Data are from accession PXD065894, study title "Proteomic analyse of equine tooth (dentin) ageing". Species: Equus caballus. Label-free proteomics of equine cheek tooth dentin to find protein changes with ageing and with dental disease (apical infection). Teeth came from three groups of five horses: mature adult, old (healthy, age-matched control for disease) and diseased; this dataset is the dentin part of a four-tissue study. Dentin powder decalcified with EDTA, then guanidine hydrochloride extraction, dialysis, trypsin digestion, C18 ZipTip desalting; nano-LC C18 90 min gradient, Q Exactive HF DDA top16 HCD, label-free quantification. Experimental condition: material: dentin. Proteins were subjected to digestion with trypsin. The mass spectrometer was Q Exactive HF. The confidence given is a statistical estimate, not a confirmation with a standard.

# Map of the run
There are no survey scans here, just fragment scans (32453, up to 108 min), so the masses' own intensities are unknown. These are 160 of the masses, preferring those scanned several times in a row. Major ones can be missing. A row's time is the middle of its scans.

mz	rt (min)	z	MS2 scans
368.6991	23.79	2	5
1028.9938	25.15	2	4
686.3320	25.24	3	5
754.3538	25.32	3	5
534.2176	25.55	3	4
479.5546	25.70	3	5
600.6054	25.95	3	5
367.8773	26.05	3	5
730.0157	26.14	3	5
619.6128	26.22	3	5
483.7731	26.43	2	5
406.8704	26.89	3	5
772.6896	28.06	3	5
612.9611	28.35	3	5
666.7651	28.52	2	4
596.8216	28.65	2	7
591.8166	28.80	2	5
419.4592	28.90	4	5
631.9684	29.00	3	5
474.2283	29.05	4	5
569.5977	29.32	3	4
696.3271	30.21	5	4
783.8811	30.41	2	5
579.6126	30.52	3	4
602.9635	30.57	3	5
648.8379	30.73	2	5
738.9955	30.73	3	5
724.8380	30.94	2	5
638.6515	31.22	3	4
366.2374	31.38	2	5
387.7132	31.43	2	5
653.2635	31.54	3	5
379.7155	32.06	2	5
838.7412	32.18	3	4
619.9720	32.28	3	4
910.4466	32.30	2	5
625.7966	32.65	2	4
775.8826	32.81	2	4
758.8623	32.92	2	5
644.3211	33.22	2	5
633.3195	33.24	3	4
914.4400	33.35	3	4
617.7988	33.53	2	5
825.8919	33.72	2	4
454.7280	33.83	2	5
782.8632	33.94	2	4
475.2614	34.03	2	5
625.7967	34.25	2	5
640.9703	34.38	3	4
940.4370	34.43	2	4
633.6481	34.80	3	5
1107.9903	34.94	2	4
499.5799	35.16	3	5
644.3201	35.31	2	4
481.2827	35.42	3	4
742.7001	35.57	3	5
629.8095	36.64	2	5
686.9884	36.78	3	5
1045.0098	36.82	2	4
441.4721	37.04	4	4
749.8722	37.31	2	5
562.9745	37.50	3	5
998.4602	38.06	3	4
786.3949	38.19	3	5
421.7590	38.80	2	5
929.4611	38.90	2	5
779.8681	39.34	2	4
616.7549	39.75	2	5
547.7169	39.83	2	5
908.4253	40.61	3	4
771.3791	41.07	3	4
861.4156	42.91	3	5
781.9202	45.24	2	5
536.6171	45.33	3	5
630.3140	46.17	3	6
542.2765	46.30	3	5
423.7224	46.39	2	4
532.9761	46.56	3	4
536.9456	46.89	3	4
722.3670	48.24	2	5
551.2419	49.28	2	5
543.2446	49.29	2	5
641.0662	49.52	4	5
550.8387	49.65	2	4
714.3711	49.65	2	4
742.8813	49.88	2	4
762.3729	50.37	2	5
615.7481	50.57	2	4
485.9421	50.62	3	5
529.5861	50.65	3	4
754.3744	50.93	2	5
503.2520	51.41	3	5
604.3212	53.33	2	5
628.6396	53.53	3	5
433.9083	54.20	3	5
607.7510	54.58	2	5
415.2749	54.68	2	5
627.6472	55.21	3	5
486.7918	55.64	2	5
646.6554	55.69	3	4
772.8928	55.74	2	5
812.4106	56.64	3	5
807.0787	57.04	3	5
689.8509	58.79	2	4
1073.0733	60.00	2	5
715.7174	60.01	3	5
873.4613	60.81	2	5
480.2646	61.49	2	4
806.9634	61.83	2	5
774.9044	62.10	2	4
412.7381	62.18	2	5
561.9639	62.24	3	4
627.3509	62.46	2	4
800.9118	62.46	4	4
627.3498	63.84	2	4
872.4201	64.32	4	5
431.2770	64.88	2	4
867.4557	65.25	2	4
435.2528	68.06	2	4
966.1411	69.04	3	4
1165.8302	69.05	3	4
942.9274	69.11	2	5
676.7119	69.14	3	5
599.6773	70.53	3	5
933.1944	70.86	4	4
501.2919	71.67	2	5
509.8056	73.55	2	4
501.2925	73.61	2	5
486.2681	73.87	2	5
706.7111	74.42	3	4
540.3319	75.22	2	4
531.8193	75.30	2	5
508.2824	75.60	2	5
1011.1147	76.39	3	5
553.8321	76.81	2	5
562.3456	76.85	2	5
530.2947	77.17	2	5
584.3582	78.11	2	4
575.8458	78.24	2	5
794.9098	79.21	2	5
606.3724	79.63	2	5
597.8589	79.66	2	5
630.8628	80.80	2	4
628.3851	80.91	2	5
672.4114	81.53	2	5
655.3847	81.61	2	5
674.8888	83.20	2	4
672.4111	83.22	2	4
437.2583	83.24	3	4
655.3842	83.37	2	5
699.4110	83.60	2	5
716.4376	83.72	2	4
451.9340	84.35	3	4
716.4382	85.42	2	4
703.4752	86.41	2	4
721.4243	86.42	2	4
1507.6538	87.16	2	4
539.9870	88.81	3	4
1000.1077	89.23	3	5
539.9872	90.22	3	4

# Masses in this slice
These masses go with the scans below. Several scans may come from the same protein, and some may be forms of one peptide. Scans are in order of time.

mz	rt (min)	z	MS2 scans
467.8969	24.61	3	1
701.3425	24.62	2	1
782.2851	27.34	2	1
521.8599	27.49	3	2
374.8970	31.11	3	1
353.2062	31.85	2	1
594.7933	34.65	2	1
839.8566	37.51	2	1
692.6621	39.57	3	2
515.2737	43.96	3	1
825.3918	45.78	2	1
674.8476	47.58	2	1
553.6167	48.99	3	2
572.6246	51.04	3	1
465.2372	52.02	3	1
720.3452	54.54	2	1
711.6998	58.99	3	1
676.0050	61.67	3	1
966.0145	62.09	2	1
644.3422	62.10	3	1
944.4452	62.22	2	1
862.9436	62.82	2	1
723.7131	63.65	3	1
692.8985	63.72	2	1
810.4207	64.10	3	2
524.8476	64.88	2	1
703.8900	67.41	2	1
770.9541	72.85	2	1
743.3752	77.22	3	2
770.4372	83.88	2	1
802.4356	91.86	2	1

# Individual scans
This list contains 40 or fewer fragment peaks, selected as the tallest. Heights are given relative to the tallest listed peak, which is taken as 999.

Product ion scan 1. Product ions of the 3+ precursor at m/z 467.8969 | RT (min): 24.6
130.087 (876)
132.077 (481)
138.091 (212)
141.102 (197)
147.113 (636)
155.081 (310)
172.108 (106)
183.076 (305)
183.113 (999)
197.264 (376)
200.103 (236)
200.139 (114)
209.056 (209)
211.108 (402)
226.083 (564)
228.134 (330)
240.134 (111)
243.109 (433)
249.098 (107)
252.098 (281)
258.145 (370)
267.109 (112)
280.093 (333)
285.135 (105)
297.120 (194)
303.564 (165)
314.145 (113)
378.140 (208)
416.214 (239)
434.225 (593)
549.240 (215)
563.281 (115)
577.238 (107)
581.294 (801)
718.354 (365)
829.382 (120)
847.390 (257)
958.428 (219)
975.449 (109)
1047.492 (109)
Peak assignments:
130.087 y1-NH3
147.113 y1
172.108 internal QA-CO
200.103 internal QA
200.139 a2
211.108 b2-NH3
228.134 b2
243.109 internal NQ
249.098 internal EH-H2O
258.145 y2-H2O
267.109 internal EH
285.135 internal HF
314.145 internal NQA
416.214 y4-H2O
434.225 y4
563.281 y5-H2O
581.294 y5
718.354 y6
829.382 y7-H2O
847.390 y7
958.428 y8-NH3
975.449 y8
Suggested sequence: LNQAQEHFGTEK, secure

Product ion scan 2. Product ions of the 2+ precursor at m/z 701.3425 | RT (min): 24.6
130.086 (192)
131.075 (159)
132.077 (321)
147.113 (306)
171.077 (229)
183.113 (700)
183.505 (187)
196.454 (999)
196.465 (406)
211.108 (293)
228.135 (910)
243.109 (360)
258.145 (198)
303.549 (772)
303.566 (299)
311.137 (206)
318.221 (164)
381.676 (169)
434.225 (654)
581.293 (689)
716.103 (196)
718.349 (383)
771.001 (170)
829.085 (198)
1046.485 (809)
The same neutral mass as scan 1, in a different charge state and at about the same time. Recurring here: that scan's b2, y1, y4, y5 and y6.
Peak assignments:
130.086 y1-NH3
147.113 y1
211.108 b2-NH3
228.135 b2
243.109 internal NQ
258.145 y2-H2O
434.225 y4
581.293 y5
718.349 y6
1046.485 y9
Suggested sequence: LNQAQEHFGTEK, secure

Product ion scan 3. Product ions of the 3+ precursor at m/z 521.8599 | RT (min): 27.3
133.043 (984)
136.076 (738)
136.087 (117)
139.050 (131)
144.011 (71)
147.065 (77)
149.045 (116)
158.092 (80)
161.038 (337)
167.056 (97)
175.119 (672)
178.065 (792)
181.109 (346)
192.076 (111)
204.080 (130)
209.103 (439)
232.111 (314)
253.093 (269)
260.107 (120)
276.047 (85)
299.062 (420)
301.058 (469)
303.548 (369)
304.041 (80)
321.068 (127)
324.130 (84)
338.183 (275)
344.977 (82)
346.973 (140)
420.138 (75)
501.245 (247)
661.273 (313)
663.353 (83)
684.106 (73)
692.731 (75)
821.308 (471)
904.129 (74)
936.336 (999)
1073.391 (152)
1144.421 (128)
Peak assignments:
133.043 a1
136.076 imm(Y)
158.092 y1-NH3
175.119 y1
181.109 internal AH-CO
209.103 internal AH
232.111 internal C[+57.0215]V-CO
253.093 internal HD
260.107 internal C[+57.0215]V
321.068 b2
324.130 internal AHD
338.183 y2
420.138 b3
501.245 y3
661.273 y4
821.308 y5
936.336 y6
1073.391 y7
1144.421 y8
Suggested sequence: C[+57.0215]C[+57.0215]VAHDC[+57.0215]C[+57.0215]YYR, secure

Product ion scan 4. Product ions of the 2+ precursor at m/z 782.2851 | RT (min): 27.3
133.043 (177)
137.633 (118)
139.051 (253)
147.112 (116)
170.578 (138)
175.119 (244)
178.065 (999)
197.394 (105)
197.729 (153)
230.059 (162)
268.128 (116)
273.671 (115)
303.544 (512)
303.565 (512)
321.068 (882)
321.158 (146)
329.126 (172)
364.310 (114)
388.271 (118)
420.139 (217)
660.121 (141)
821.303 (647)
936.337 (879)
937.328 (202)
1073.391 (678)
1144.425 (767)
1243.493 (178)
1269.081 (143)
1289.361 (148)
Same neutral mass as scan 3, in a different charge state and at about the same time. Shared peaks include scan 3's b2, b3, y1, y5, y6, y7 and y8.
Peak assignments:
133.043 a1
175.119 y1
321.068 b2
321.158 y2-NH3
420.139 b3
821.303 y5
936.337 y6
1073.391 y7
1144.425 y8
1243.493 y9
Suggested sequence: C[+57.0215]C[+57.0215]VAHDC[+57.0215]C[+57.0215]YYR, secure

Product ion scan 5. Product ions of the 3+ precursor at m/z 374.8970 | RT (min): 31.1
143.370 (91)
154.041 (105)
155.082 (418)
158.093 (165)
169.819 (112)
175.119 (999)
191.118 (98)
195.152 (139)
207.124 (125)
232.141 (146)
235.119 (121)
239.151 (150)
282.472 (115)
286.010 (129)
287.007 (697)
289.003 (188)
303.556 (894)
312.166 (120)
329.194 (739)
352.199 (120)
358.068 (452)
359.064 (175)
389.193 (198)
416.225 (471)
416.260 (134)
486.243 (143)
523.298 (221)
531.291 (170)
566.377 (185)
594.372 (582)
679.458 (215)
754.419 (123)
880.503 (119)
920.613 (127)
Peak assignments:
158.093 y1-NH3
175.119 y1
195.152 b2-H2O
232.141 y2
312.166 y3-NH3
329.194 y3
416.225 y4
566.377 a6
594.372 b6
754.419 y8
Suggested sequence: LVRPAGLSPGR, secure

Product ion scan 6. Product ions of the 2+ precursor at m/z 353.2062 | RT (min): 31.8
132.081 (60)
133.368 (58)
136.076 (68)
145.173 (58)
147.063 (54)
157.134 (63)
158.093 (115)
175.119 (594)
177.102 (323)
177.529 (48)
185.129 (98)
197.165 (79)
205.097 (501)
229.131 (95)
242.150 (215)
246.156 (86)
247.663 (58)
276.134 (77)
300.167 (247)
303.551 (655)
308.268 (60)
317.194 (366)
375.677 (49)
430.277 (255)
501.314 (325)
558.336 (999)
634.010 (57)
Peak assignments:
157.134 internal AL-CO
158.093 y1-NH3
175.119 y1
177.102 a2
185.129 internal AL
205.097 b2
229.131 y2-NH3
242.150 internal GAL
246.156 y2
276.134 b3
300.167 y3-NH3
317.194 y3
430.277 y4
501.314 y5
558.336 y6
Suggested sequence: FGALAAR, secure

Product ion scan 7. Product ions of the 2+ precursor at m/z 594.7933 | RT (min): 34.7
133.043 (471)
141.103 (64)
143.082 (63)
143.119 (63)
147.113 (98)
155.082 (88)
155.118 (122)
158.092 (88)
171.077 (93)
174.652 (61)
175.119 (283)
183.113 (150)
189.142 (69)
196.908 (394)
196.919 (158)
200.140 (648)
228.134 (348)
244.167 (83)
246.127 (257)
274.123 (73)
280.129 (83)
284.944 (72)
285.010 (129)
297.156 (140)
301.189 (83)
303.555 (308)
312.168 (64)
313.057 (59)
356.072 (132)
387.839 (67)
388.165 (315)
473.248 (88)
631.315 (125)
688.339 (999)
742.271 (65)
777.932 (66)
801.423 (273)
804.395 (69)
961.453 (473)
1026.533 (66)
Peak assignments:
133.043 imm(C(cam))
155.082 internal GP
158.092 y1-NH3
175.119 y1
200.140 a2
228.134 b2
246.127 internal LC[+57.0215]-CO
274.123 internal LC[+57.0215]
312.168 y3-NH3
388.165 b3
473.248 y5
631.315 y7
688.339 y8
801.423 y9
961.453 y10
Suggested sequence: NLC[+57.0215]IGSASGPGR, secure

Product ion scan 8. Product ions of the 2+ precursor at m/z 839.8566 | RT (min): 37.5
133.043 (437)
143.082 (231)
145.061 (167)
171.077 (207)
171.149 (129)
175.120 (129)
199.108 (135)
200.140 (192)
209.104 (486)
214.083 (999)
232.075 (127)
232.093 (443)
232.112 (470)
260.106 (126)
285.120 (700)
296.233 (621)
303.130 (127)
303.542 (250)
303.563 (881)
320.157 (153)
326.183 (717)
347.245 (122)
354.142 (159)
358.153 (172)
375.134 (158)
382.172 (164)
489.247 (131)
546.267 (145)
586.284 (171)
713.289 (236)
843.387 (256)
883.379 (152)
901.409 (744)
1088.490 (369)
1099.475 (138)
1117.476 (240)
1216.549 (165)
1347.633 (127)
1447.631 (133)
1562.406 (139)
Peak assignments:
133.043 imm(C(cam))
145.061 b2
199.108 internal TP
209.104 internal HA
214.083 b3-H2O
232.075 internal AC[+57.0215]
232.093 b3
232.112 internal C[+57.0215]V-CO
260.106 internal C[+57.0215]V
285.120 b4-H2O
303.130 b4
326.183 y3
358.153 internal GYH
375.134 internal C[+57.0215]VD
489.247 y4
546.267 y5
713.289 internal PEEGYH
901.409 y8
1099.475 y10-H2O
1117.476 y10
1216.549 y11
1447.631 y13
Suggested sequence: SGSAC[+57.0215]VDTPEEGYHAV, secure

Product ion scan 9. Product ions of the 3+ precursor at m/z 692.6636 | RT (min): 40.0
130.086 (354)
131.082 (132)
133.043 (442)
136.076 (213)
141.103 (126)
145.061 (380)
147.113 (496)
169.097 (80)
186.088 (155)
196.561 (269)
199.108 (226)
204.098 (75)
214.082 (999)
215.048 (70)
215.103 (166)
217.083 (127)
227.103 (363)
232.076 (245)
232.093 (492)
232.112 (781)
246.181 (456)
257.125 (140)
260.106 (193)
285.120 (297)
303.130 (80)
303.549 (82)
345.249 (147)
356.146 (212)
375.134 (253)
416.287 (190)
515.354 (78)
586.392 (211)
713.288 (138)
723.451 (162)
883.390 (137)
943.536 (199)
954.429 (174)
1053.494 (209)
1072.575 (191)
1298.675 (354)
Relative to scan 8, the neutral mass is about 397.27 Da heavier. Shared peaks include scan 8's b2, b3 and b4. Moved by the same mass: that scan's y3 to 723.451 (y7 here), y5 to 943.536 (y9 here), y8 to 1298.675 (y12 here).
Peak assignments:
130.086 y1-NH3
133.043 imm(C(cam))
136.076 imm(Y)
145.061 b2
147.113 y1
199.108 internal TP
204.098 a3
214.082 b3-H2O
215.103 internal VD
217.083 internal DT
227.103 internal PE
232.076 internal AC[+57.0215]
232.093 b3
232.112 internal C[+57.0215]V-CO
246.181 y2
260.106 internal C[+57.0215]V
285.120 b4-H2O
303.130 b4
345.249 y3
356.146 internal PEE
375.134 internal C[+57.0215]VD
416.287 y4
515.354 y5
586.392 y6
713.288 internal PEEGYH
723.451 y7
943.536 y9
1072.575 y10
1298.675 y12
Suggested sequence: SGSAC[+57.0215]VDTPEEGYHAVAVVK, secure

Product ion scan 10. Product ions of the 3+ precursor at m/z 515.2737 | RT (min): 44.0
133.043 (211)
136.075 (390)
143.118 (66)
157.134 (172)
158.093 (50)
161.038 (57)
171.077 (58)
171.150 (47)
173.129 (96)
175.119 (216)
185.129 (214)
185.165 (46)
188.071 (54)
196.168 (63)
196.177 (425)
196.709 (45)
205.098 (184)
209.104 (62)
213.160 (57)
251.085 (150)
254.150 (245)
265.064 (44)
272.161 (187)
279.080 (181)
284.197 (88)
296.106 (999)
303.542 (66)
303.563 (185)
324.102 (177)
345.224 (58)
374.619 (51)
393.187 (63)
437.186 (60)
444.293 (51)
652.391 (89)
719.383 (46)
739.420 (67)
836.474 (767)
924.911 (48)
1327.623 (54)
Peak assignments:
133.043 a1
136.075 imm(Y)
157.134 internal LA-CO
158.093 y1-NH3
175.119 y1
185.129 internal LA
209.104 internal HA
254.150 internal LAS-H2O
272.161 internal LAS
296.106 a2
324.102 b2
345.224 y3
393.187 internal PSHA
437.186 b3
444.293 y4
652.391 y6
739.420 y7
836.474 y8
Suggested sequence: C[+57.0215]YLASIPSHAVVAR, secure

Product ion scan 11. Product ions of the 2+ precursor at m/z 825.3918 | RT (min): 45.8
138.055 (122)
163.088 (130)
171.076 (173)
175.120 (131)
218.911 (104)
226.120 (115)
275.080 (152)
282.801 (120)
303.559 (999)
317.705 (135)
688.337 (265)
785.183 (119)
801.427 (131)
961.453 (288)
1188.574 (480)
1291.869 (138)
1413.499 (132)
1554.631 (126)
Relative to scan 7, this peptide measures about 461.20 Da heavier. Shared peaks include scan 7's y1, y8, y9 and y10.
Peak assignments:
171.076 b2-H2O
175.120 y1
688.337 y8
801.427 y9
961.453 y10
1188.574 y12
Suggested sequence: STLC[+57.0215]NLC[+57.0215]IGSASGPGR, probable

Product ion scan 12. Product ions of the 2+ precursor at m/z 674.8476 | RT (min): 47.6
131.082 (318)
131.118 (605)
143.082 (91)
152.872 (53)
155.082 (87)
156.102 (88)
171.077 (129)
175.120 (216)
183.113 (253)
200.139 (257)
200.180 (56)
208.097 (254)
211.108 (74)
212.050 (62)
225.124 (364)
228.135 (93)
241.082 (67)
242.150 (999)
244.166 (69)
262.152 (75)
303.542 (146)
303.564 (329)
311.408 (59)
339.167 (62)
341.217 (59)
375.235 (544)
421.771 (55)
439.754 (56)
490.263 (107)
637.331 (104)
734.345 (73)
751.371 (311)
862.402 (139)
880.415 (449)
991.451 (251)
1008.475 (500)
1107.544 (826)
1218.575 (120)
Peak assignments:
175.120 y1
200.139 internal QV-CO
225.124 b2-NH3
228.135 internal QV
242.150 b2
262.152 y2
341.217 b3
375.235 y3
490.263 y4
637.331 y5
734.345 y6-NH3
751.371 y6
862.402 y7-H2O
880.415 y7
991.451 y8-NH3
1008.475 y8
1107.544 y9
1218.575 y10-NH3
Suggested sequence: IQVQENFDLSR, secure

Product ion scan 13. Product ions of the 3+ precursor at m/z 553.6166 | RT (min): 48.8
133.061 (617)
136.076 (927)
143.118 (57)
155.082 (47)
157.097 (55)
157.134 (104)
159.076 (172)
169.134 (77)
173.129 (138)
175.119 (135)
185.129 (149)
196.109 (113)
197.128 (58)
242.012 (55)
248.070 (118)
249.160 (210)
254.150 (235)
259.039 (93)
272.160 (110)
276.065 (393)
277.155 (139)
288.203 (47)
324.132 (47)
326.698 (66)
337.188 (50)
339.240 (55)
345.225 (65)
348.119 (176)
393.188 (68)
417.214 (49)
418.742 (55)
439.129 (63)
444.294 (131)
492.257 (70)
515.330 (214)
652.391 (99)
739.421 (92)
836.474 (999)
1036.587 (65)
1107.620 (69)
Compared with scan 10, the neutral mass is about 115.03 Da heavier. The peaks in common include that scan's y1, y3, y4, y6, y7 and y8. Shifted by that mass: that scan's b2 to 439.129 (b3 here).
Peak assignments:
136.076 imm(Y)
157.134 internal LA-CO
159.076 internal AS
175.119 y1
185.129 internal LA
248.070 a2
249.160 internal YL-CO
254.150 internal LAS-H2O
272.160 internal LAS
276.065 b2
277.155 internal YL
326.698 y6^2+
345.225 y3
393.188 internal PSHA
418.742 y8^2+
439.129 b3
444.294 y4
492.257 internal PSHAV
515.330 y5
652.391 y6
739.421 y7
836.474 y8
1036.587 y10
1107.620 y11
Suggested sequence: DC[+57.0215]YLASIPSHAVVAR, secure

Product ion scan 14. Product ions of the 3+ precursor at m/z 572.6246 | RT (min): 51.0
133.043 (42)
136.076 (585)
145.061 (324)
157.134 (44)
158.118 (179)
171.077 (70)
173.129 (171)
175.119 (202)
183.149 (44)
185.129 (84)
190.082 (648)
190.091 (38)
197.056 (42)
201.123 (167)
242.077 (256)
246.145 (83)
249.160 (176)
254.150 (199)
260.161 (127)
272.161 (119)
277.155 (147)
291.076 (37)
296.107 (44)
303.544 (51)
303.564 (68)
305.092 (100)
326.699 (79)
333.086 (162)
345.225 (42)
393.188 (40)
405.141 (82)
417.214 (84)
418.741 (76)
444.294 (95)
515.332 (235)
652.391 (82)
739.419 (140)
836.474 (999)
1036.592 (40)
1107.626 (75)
Relative to scan 13, this peptide measures about 57.02 Da heavier. Recurring here: that scan's y5, y6, y6^2+, y7, y8, y8^2+, y10 and y11. Moved by the same mass: scan 13's b2 to 333.086.
Peak assignments:
133.043 imm(C(cam))
136.076 imm(Y)
145.061 a1
157.134 internal LA-CO
173.129 internal SI-CO
175.119 y1
185.129 internal LA
201.123 internal SI
249.160 internal YL-CO
254.150 internal LAS-H2O
272.161 internal LAS
277.155 internal YL
305.092 a2
326.699 y6^2+
333.086 b2
345.225 y3
393.188 internal PSHA
418.741 y8^2+
444.294 y4
515.332 y5
652.391 y6
739.419 y7
836.474 y8
1036.592 y10
1107.626 y11
Suggested sequence: [+57.0215]-DC[+57.0215]YLASIPSHAVVAR, favoured / D[+57.0215]C[+57.0215]YLASIPSHAVVAR, outside chance

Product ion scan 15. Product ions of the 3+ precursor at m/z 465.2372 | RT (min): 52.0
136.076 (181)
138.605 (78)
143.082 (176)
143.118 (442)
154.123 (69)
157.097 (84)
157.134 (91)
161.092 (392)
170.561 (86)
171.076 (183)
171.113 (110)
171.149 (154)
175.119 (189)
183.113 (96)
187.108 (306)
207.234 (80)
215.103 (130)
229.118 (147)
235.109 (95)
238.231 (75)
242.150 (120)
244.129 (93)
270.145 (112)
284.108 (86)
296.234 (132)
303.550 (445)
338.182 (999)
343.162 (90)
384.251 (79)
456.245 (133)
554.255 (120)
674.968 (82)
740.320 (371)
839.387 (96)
Peak assignments:
136.076 imm(Y)
175.119 y1
242.150 b3
338.182 y2
456.245 b5
554.255 y4
740.320 y6
839.387 y7
Suggested sequence: GAIDVVVGETDYR, secure

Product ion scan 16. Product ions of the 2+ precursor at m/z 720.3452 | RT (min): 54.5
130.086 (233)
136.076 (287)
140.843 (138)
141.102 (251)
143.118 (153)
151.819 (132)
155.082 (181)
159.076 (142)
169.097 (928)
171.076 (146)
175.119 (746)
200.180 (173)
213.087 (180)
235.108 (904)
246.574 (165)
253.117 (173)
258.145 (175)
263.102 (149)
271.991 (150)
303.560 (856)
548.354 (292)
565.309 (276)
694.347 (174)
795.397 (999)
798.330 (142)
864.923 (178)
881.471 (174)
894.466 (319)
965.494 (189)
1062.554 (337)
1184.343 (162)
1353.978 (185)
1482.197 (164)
Peak assignments:
136.076 imm(Y)
141.102 internal PA-CO
169.097 internal PA
175.119 y1
213.087 internal DP
235.108 a2
263.102 b2
565.309 y4
694.347 y5
795.397 y6
894.466 y7
965.494 y8
1062.554 y9
Suggested sequence: DFDPAVTEYVQR, secure

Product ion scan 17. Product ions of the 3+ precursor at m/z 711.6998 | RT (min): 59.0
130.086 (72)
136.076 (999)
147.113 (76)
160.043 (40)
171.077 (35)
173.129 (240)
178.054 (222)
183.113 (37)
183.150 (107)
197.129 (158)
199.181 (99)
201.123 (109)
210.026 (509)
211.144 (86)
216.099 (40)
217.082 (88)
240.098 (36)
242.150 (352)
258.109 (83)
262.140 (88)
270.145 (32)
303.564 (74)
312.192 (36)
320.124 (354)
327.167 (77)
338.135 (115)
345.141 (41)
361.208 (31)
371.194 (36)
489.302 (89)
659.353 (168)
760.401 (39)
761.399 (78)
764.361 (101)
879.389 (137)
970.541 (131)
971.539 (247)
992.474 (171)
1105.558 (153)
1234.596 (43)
Peak assignments:
130.086 y1-NH3
147.113 y1
242.150 b3
262.140 y2
345.141 internal SEQ
361.208 y3
371.194 internal QEL
489.302 y4
764.361 y6
879.389 y7
992.474 y8
1105.558 y9
1234.596 y10
Suggested sequence: GALLSLSEQELLDC[+57.0215]DKVDK, secure

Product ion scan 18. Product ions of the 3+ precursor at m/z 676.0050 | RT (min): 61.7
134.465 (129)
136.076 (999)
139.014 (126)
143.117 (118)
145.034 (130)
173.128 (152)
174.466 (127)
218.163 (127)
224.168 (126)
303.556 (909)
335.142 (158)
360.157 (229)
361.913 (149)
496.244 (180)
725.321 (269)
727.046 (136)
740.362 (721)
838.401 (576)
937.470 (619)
Peak assignments:
136.076 imm(Y)
360.157 internal PFD
496.244 b5
725.321 b8
740.362 y6
838.401 b9
937.470 b10
Suggested sequence: SASLHGGDLVVSYPFDFSK, probable

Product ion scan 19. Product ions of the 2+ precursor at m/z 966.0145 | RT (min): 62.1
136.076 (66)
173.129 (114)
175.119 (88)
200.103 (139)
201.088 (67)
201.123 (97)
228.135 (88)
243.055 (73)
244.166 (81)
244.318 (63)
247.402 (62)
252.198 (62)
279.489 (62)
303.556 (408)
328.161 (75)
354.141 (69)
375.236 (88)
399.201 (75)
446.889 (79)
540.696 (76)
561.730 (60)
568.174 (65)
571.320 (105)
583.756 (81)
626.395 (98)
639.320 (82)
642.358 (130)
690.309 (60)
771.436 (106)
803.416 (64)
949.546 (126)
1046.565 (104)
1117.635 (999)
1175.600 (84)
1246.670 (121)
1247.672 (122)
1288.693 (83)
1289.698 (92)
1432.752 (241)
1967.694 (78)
Peak assignments:
175.119 y1
200.103 internal AGA
228.135 b3
328.161 internal AGAQ
626.395 y6
949.546 y9
1117.635 y11
1175.600 b12
1246.670 y12
1247.672 y12 M+1
1432.752 y13
Suggested sequence: VAGAQAWEPAPPELLGPAR as its M+1 isotope, probable

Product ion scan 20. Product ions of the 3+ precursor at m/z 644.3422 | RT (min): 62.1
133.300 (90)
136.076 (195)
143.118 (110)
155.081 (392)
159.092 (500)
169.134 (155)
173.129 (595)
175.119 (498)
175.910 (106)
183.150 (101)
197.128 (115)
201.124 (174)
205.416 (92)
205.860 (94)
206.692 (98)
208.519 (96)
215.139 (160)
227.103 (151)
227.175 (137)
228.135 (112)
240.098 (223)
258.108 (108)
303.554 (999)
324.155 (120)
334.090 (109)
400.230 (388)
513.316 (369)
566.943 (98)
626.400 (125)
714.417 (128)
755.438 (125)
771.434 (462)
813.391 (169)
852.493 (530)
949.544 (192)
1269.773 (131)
Peak assignments:
143.118 a2
159.092 imm(W)
175.119 y1
228.135 b3
324.155 internal PPE
400.230 y4
513.316 y5
626.400 y6
755.438 y7
813.391 b8
852.493 y8
949.544 y9
Suggested sequence: VAGAQAWEPAPPELLGPAR as its M+1 isotope, favoured / VAGAQ[+0.9840]AWEPAPPELLGPAR, outside chance

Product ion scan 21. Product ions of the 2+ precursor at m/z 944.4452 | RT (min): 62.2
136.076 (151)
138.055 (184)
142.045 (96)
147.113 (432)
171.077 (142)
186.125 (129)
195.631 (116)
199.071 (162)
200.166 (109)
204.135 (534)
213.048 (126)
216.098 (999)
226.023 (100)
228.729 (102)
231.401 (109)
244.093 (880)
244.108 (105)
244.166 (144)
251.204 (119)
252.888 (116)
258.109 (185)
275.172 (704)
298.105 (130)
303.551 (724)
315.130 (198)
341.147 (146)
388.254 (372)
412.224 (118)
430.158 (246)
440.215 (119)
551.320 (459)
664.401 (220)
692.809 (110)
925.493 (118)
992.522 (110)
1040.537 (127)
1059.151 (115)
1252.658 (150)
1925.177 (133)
Peak assignments:
136.076 imm(Y)
147.113 y1
186.125 y2-H2O
204.135 y2
216.098 a2
244.093 b2
258.109 internal ADA
275.172 y3
315.130 b3
388.254 y4
430.158 b4
551.320 y5
664.401 y6
1040.537 y10
Suggested sequence: [+57.0215]-GEADAM[+15.9949]SLDGGFIYIAGK, favoured / GE[+57.0215]ADAM[+15.9949]SLDGGFIYIAGK, outside chance

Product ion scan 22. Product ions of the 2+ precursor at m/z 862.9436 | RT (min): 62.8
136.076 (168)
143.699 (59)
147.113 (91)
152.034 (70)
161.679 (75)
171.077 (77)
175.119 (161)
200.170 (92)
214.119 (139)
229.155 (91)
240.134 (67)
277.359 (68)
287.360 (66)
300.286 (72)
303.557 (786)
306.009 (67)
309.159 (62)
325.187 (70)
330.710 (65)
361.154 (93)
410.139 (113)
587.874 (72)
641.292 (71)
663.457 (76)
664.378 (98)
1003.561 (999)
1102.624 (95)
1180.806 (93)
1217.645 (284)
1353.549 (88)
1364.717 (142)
Peak assignments:
136.076 imm(Y)
175.119 y1
214.119 b2
361.154 b3
410.139 internal M[+15.9949]FD
664.378 y5
1003.561 y8
1102.624 y9
1217.645 y10
1364.717 y11
Suggested sequence: VNM[+15.9949]FDVPLEVQYVR, secure

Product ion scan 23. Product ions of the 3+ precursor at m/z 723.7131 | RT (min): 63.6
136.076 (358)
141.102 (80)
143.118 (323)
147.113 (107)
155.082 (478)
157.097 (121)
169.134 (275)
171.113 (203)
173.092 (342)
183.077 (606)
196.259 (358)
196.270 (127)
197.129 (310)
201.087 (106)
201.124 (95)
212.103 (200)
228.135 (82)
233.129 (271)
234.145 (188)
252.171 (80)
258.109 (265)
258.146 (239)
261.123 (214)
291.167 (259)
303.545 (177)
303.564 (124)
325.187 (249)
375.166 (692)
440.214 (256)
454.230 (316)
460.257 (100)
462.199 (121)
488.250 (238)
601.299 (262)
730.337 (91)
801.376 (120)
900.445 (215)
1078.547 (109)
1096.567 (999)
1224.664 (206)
Peak assignments:
136.076 imm(Y)
143.118 internal GL-CO
147.113 y1
169.134 internal PV-CO
171.113 internal GL
173.092 a2
183.077 b2-H2O
197.129 internal PV
201.087 b2
201.124 internal LS
228.135 internal NL
233.129 internal PY-CO
234.145 y2
258.109 b3
258.146 internal GLS
261.123 internal PY
291.167 y3
375.166 internal PYN
440.214 b5-H2O
454.230 y4
462.199 internal SPYN
488.250 internal PYNL
601.299 y5
730.337 y6
801.376 y7
900.445 y8
1096.567 y10
1224.664 y11
Suggested sequence: EAGLSPYNLKPVVAEFYGSK, secure

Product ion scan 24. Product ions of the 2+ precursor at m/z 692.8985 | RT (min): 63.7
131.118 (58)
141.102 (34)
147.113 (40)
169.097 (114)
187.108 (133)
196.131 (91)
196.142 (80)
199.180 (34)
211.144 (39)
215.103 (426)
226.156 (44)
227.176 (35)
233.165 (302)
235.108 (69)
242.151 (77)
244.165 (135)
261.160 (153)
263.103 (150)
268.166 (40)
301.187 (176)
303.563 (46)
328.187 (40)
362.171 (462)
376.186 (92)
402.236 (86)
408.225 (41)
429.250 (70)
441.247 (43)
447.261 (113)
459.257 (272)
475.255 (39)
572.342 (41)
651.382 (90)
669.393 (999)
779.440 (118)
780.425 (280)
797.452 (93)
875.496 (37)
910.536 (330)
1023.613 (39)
Peak assignments:
147.113 y1
187.108 a2
199.180 internal IL-CO
211.144 internal PL
215.103 b2
226.156 y2-H2O
227.176 internal IL
233.165 internal FI-CO
235.108 internal DF-CO
242.151 internal LQ
244.165 y2
261.160 internal FI
263.103 internal DF
268.166 internal PLG
301.187 y3
362.171 b3
376.186 internal DFI
402.236 y4
441.247 y5-H2O
447.261 y9-NH3^2+
459.257 y5
475.255 b4
572.342 y6
651.382 y7-H2O
669.393 y7
779.440 y8-H2O
780.425 y8-NH3
797.452 y8
910.536 y9
1023.613 y10
Suggested sequence: VDFILQPLGTGPK, secure

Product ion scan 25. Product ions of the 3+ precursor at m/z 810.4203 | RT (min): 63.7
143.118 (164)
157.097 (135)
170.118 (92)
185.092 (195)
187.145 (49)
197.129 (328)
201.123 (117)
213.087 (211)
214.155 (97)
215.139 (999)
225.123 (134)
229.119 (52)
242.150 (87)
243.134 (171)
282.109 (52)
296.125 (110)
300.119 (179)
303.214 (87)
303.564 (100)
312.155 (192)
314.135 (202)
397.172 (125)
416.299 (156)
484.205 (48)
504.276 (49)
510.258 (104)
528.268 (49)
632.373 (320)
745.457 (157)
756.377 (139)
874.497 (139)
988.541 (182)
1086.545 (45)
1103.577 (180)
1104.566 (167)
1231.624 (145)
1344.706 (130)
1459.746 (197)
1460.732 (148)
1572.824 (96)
Peak assignments:
157.097 internal SP-CO
185.092 internal SP
201.123 internal IS
213.087 internal PD
214.155 internal LQ-CO
215.139 a2
225.123 b2-H2O
229.119 internal LD
242.150 internal LQ
243.134 b2
282.109 internal SPD-H2O
296.125 internal PDT-H2O
300.119 internal SPD
303.214 y2
312.155 b3-H2O
314.135 internal PDT
416.299 y3
528.268 internal PDTTL
632.373 y5
745.457 y6
874.497 y7
988.541 y8
1086.545 y9-NH3
1103.577 y9
1231.624 y10
1344.706 y11
1459.746 y12
1572.824 y13
Suggested sequence: EISPDTTLLDLQN[+0.9840]NEISELRK, probable / EISPDTTLLDLQNN[+0.9840]EISELRK, outside chance

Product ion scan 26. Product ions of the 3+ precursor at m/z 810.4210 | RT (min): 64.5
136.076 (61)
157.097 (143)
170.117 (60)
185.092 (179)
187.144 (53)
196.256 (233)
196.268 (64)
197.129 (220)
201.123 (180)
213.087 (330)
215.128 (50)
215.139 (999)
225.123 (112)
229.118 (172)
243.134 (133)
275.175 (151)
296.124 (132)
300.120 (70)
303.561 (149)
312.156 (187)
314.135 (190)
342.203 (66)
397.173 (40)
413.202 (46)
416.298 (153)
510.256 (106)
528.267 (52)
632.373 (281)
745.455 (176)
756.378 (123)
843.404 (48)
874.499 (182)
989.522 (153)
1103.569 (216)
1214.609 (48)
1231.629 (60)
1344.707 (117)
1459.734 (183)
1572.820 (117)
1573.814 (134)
The same precursor as scan 25. A modification may sit on another residue here, which would move the fragments between the two sites. The peaks in common include scan 25's y5, y6, y7, y9, y10, y11, y12 and y13.
Peak assignments:
157.097 internal SP-CO
185.092 internal SP
201.123 internal IS
213.087 internal PD
215.139 a2
225.123 b2-H2O
229.118 internal LD
243.134 b2
296.124 internal PDT-H2O
300.120 internal SPD
312.156 b3-H2O
314.135 internal PDT
342.203 internal LLD
413.202 internal ISPD
416.298 y3
528.267 internal PDTTL
632.373 y5
745.455 y6
874.499 y7
989.522 y8
1103.569 y9
1214.609 y10-NH3
1231.629 y10
1344.707 y11
1459.734 y12
1572.820 y13
1573.814 y13 M+1
Suggested sequence: EISPDTTLLDLQNN[+0.9840]EISELRK, probable

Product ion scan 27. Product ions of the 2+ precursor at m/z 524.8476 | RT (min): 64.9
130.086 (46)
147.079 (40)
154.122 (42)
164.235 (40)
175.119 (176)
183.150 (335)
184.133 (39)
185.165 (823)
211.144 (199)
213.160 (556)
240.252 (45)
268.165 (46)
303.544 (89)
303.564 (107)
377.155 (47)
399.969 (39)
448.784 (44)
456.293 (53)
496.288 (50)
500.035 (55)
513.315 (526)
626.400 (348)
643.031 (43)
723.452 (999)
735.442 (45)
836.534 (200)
Peak assignments:
175.119 y1
183.150 internal LP-CO
185.165 a2
211.144 internal LP
213.160 b2
268.165 internal PLG
456.293 y4
496.288 y5-NH3
513.315 y5
626.400 y6
723.452 y7
836.534 y8
Suggested sequence: LVLPLGPLAR, secure

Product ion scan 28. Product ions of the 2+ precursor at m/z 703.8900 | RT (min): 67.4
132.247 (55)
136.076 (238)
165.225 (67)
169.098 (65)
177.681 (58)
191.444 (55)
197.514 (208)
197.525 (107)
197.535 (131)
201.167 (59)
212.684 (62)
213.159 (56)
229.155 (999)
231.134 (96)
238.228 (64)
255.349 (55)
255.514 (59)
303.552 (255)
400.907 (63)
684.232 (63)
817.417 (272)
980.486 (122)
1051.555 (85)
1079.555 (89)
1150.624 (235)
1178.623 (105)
Peak assignments:
136.076 imm(Y)
229.155 y2
817.417 b7
980.486 b8
1051.555 a9
1079.555 b9
1150.624 a10
1178.623 b10
Suggested sequence: RPVTFTDYVVPL, probable

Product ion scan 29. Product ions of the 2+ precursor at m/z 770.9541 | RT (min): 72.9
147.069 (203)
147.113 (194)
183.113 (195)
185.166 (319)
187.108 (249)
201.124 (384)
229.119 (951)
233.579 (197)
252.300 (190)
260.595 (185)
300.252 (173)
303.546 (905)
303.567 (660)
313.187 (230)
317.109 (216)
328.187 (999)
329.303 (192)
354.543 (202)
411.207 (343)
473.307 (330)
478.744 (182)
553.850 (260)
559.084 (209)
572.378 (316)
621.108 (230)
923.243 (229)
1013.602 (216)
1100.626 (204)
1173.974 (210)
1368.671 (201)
Peak assignments:
147.113 y1
201.124 a2
229.119 b2
313.187 internal VVN
317.109 internal SND
328.187 b3
473.307 y4
572.378 y5
1013.602 y9
1100.626 y10
Suggested sequence: LDVLSNDLVVNVLK, secure

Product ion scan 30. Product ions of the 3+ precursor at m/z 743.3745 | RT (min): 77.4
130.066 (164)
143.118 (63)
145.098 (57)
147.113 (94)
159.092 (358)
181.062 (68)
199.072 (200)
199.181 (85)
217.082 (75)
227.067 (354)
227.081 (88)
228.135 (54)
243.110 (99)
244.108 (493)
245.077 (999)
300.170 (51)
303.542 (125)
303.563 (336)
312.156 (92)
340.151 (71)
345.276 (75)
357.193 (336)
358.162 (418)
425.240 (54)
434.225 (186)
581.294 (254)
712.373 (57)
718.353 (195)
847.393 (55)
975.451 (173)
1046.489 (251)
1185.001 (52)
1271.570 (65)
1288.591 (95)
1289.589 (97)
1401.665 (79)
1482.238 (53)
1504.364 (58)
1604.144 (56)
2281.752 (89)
Compared with scan 2, the neutral mass is about 826.43 Da heavier. The peaks in common include scan 2's y1, y4, y5, y6 and y9.
Peak assignments:
130.066 y2-NH3^2+
147.113 y1
159.092 imm(W)
217.082 a2
227.067 b2-H2O
228.135 internal LN
243.110 internal NQ
244.108 internal WG
245.077 b2
300.170 internal IW
340.151 b3-H2O
357.193 internal IWG
358.162 b3
434.225 y4
581.294 y5
718.353 y6
847.393 y7
975.451 y8
1046.489 y9
1271.570 y11-NH3
1288.591 y11
1289.589 y11 M+1
1401.665 y12
Suggested sequence: EDLIWGLLNQAQEHFGTEK, secure

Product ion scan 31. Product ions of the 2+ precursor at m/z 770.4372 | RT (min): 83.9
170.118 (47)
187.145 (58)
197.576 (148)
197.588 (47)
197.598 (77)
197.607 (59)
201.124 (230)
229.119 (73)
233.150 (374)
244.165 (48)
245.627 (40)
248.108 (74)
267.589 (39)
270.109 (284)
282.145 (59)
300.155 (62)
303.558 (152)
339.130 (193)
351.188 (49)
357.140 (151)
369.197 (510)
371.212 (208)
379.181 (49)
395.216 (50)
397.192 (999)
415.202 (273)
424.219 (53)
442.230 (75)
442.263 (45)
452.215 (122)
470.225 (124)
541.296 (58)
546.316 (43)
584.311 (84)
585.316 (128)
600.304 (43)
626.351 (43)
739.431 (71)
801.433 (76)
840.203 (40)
Peak assignments:
201.124 a2
229.119 b2
233.150 y2
282.145 b3-H2O
300.155 b3
626.351 b7
739.431 b8
801.433 y8
Suggested sequence: EVALGVGIPGDSIVTL, favoured

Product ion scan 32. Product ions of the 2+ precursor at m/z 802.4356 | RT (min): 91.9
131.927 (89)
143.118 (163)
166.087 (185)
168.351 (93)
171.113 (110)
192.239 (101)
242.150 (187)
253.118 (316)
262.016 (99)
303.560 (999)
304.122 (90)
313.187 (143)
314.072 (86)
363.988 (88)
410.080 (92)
Peak assignments:
143.118 a2
166.087 y1
171.113 b2
242.150 b3
253.118 y2
313.187 b4
Suggested sequence: GIAAVTDTPLGEIISF, probable

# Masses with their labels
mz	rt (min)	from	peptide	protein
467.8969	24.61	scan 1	LNQAQEHFGTEK	TF
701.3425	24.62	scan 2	LNQAQEHFGTEK	TF
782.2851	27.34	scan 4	C[+57.0215]C[+57.0215]VAHDC[+57.0215]C[+57.0215]YYR	PLA2G2A
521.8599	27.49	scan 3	C[+57.0215]C[+57.0215]VAHDC[+57.0215]C[+57.0215]YYR	PLA2G2A
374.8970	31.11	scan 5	LVRPAGLSPGR	HHIPL1
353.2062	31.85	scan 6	FGALAAR	HHIPL1
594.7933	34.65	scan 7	NLC[+57.0215]IGSASGPGR	TF
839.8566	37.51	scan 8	SGSAC[+57.0215]VDTPEEGYHAV	TF
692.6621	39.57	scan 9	SGSAC[+57.0215]VDTPEEGYHAVAVVK	TF
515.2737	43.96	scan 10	C[+57.0215]YLASIPSHAVVAR	TF
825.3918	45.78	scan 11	STLC[+57.0215]NLC[+57.0215]IGSASGPGR	TF
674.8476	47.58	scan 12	IQVQENFDLSR	AMBP
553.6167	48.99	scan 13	DC[+57.0215]YLASIPSHAVVAR	TF
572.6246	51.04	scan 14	[+57.0215]-DC[+57.0215]YLASIPSHAVVAR (site uncertain)	TF
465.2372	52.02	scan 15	GAIDVVVGETDYR	C8G
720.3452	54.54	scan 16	DFDPAVTEYVQR	FBP1
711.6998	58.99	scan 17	GALLSLSEQELLDC[+57.0215]DKVDK	CTSF
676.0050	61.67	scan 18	SASLHGGDLVVSYPFDFSK	CPZ
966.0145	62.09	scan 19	VAGAQAWEPAPPELLGPAR as its M+1 isotope	CTSF
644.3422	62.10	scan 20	VAGAQAWEPAPPELLGPAR as its M+1 isotope (uncertain)	CTSF
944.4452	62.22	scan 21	[+57.0215]-GEADAM[+15.9949]SLDGGFIYIAGK (uncertain)	TF, if the peptide is right
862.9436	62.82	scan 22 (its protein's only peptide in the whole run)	VNM[+15.9949]FDVPLEVQYVR	MFGE8 (rests on one peptide)
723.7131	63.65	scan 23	EAGLSPYNLKPVVAEFYGSK	TF
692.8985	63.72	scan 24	VDFILQPLGTGPK	CPZ
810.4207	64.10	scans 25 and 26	EISPDTTLLDLQNN[+0.9840]EISELRK	BGN
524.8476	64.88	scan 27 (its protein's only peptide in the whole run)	LVLPLGPLAR	NPNT (rests on one peptide)
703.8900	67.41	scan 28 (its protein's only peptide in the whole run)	RPVTFTDYVVPL	Coagulation factor VII (F7ABW7) (rests on one peptide)
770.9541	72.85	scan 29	LDVLSNDLVVNVLK	FBP1
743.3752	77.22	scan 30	EDLIWGLLNQAQEHFGTEK	TF
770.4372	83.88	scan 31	EVALGVGIPGDSIVTL (uncertain)	AMBP, if the peptide is right
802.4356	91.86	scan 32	GIAAVTDTPLGEIISF	ASAH1

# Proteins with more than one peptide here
- Scans 1, 2, 7, 8, 9, 10, 11, 13, 14, 23 and 30: 9 peptides of Serotransferrin (TF, P27425). These scans cover residues 85-104, 261-275, 281-299, 437-456 and 516-531 of its 706 residues. Scan 21 may belong here too.
- Scans 5 and 6: 2 peptides of HHIP like 1 (HHIPL1, F6SQN2). These scans cover residues 69-75 and 684-694 of its 791 residues.
- Scans 16 and 29: 2 peptides of Fructose-1,6-bisphosphatase 1 (FBP1, A0A3Q2H071). These scans cover residues 119-132 and 264-275 of its 383 residues.
- Scans 17, 19 and 20: 2 peptides of Cathepsin F (CTSF, A0A9L0THH0). These scans cover residues 25-43 and 287-305 of its 543 residues.
- Scans 18 and 24: 2 peptides of Carboxypeptidase Z (CPZ, A0A9L0SDZ5). These scans cover residues 376-394 and 577-589 of its 656 residues.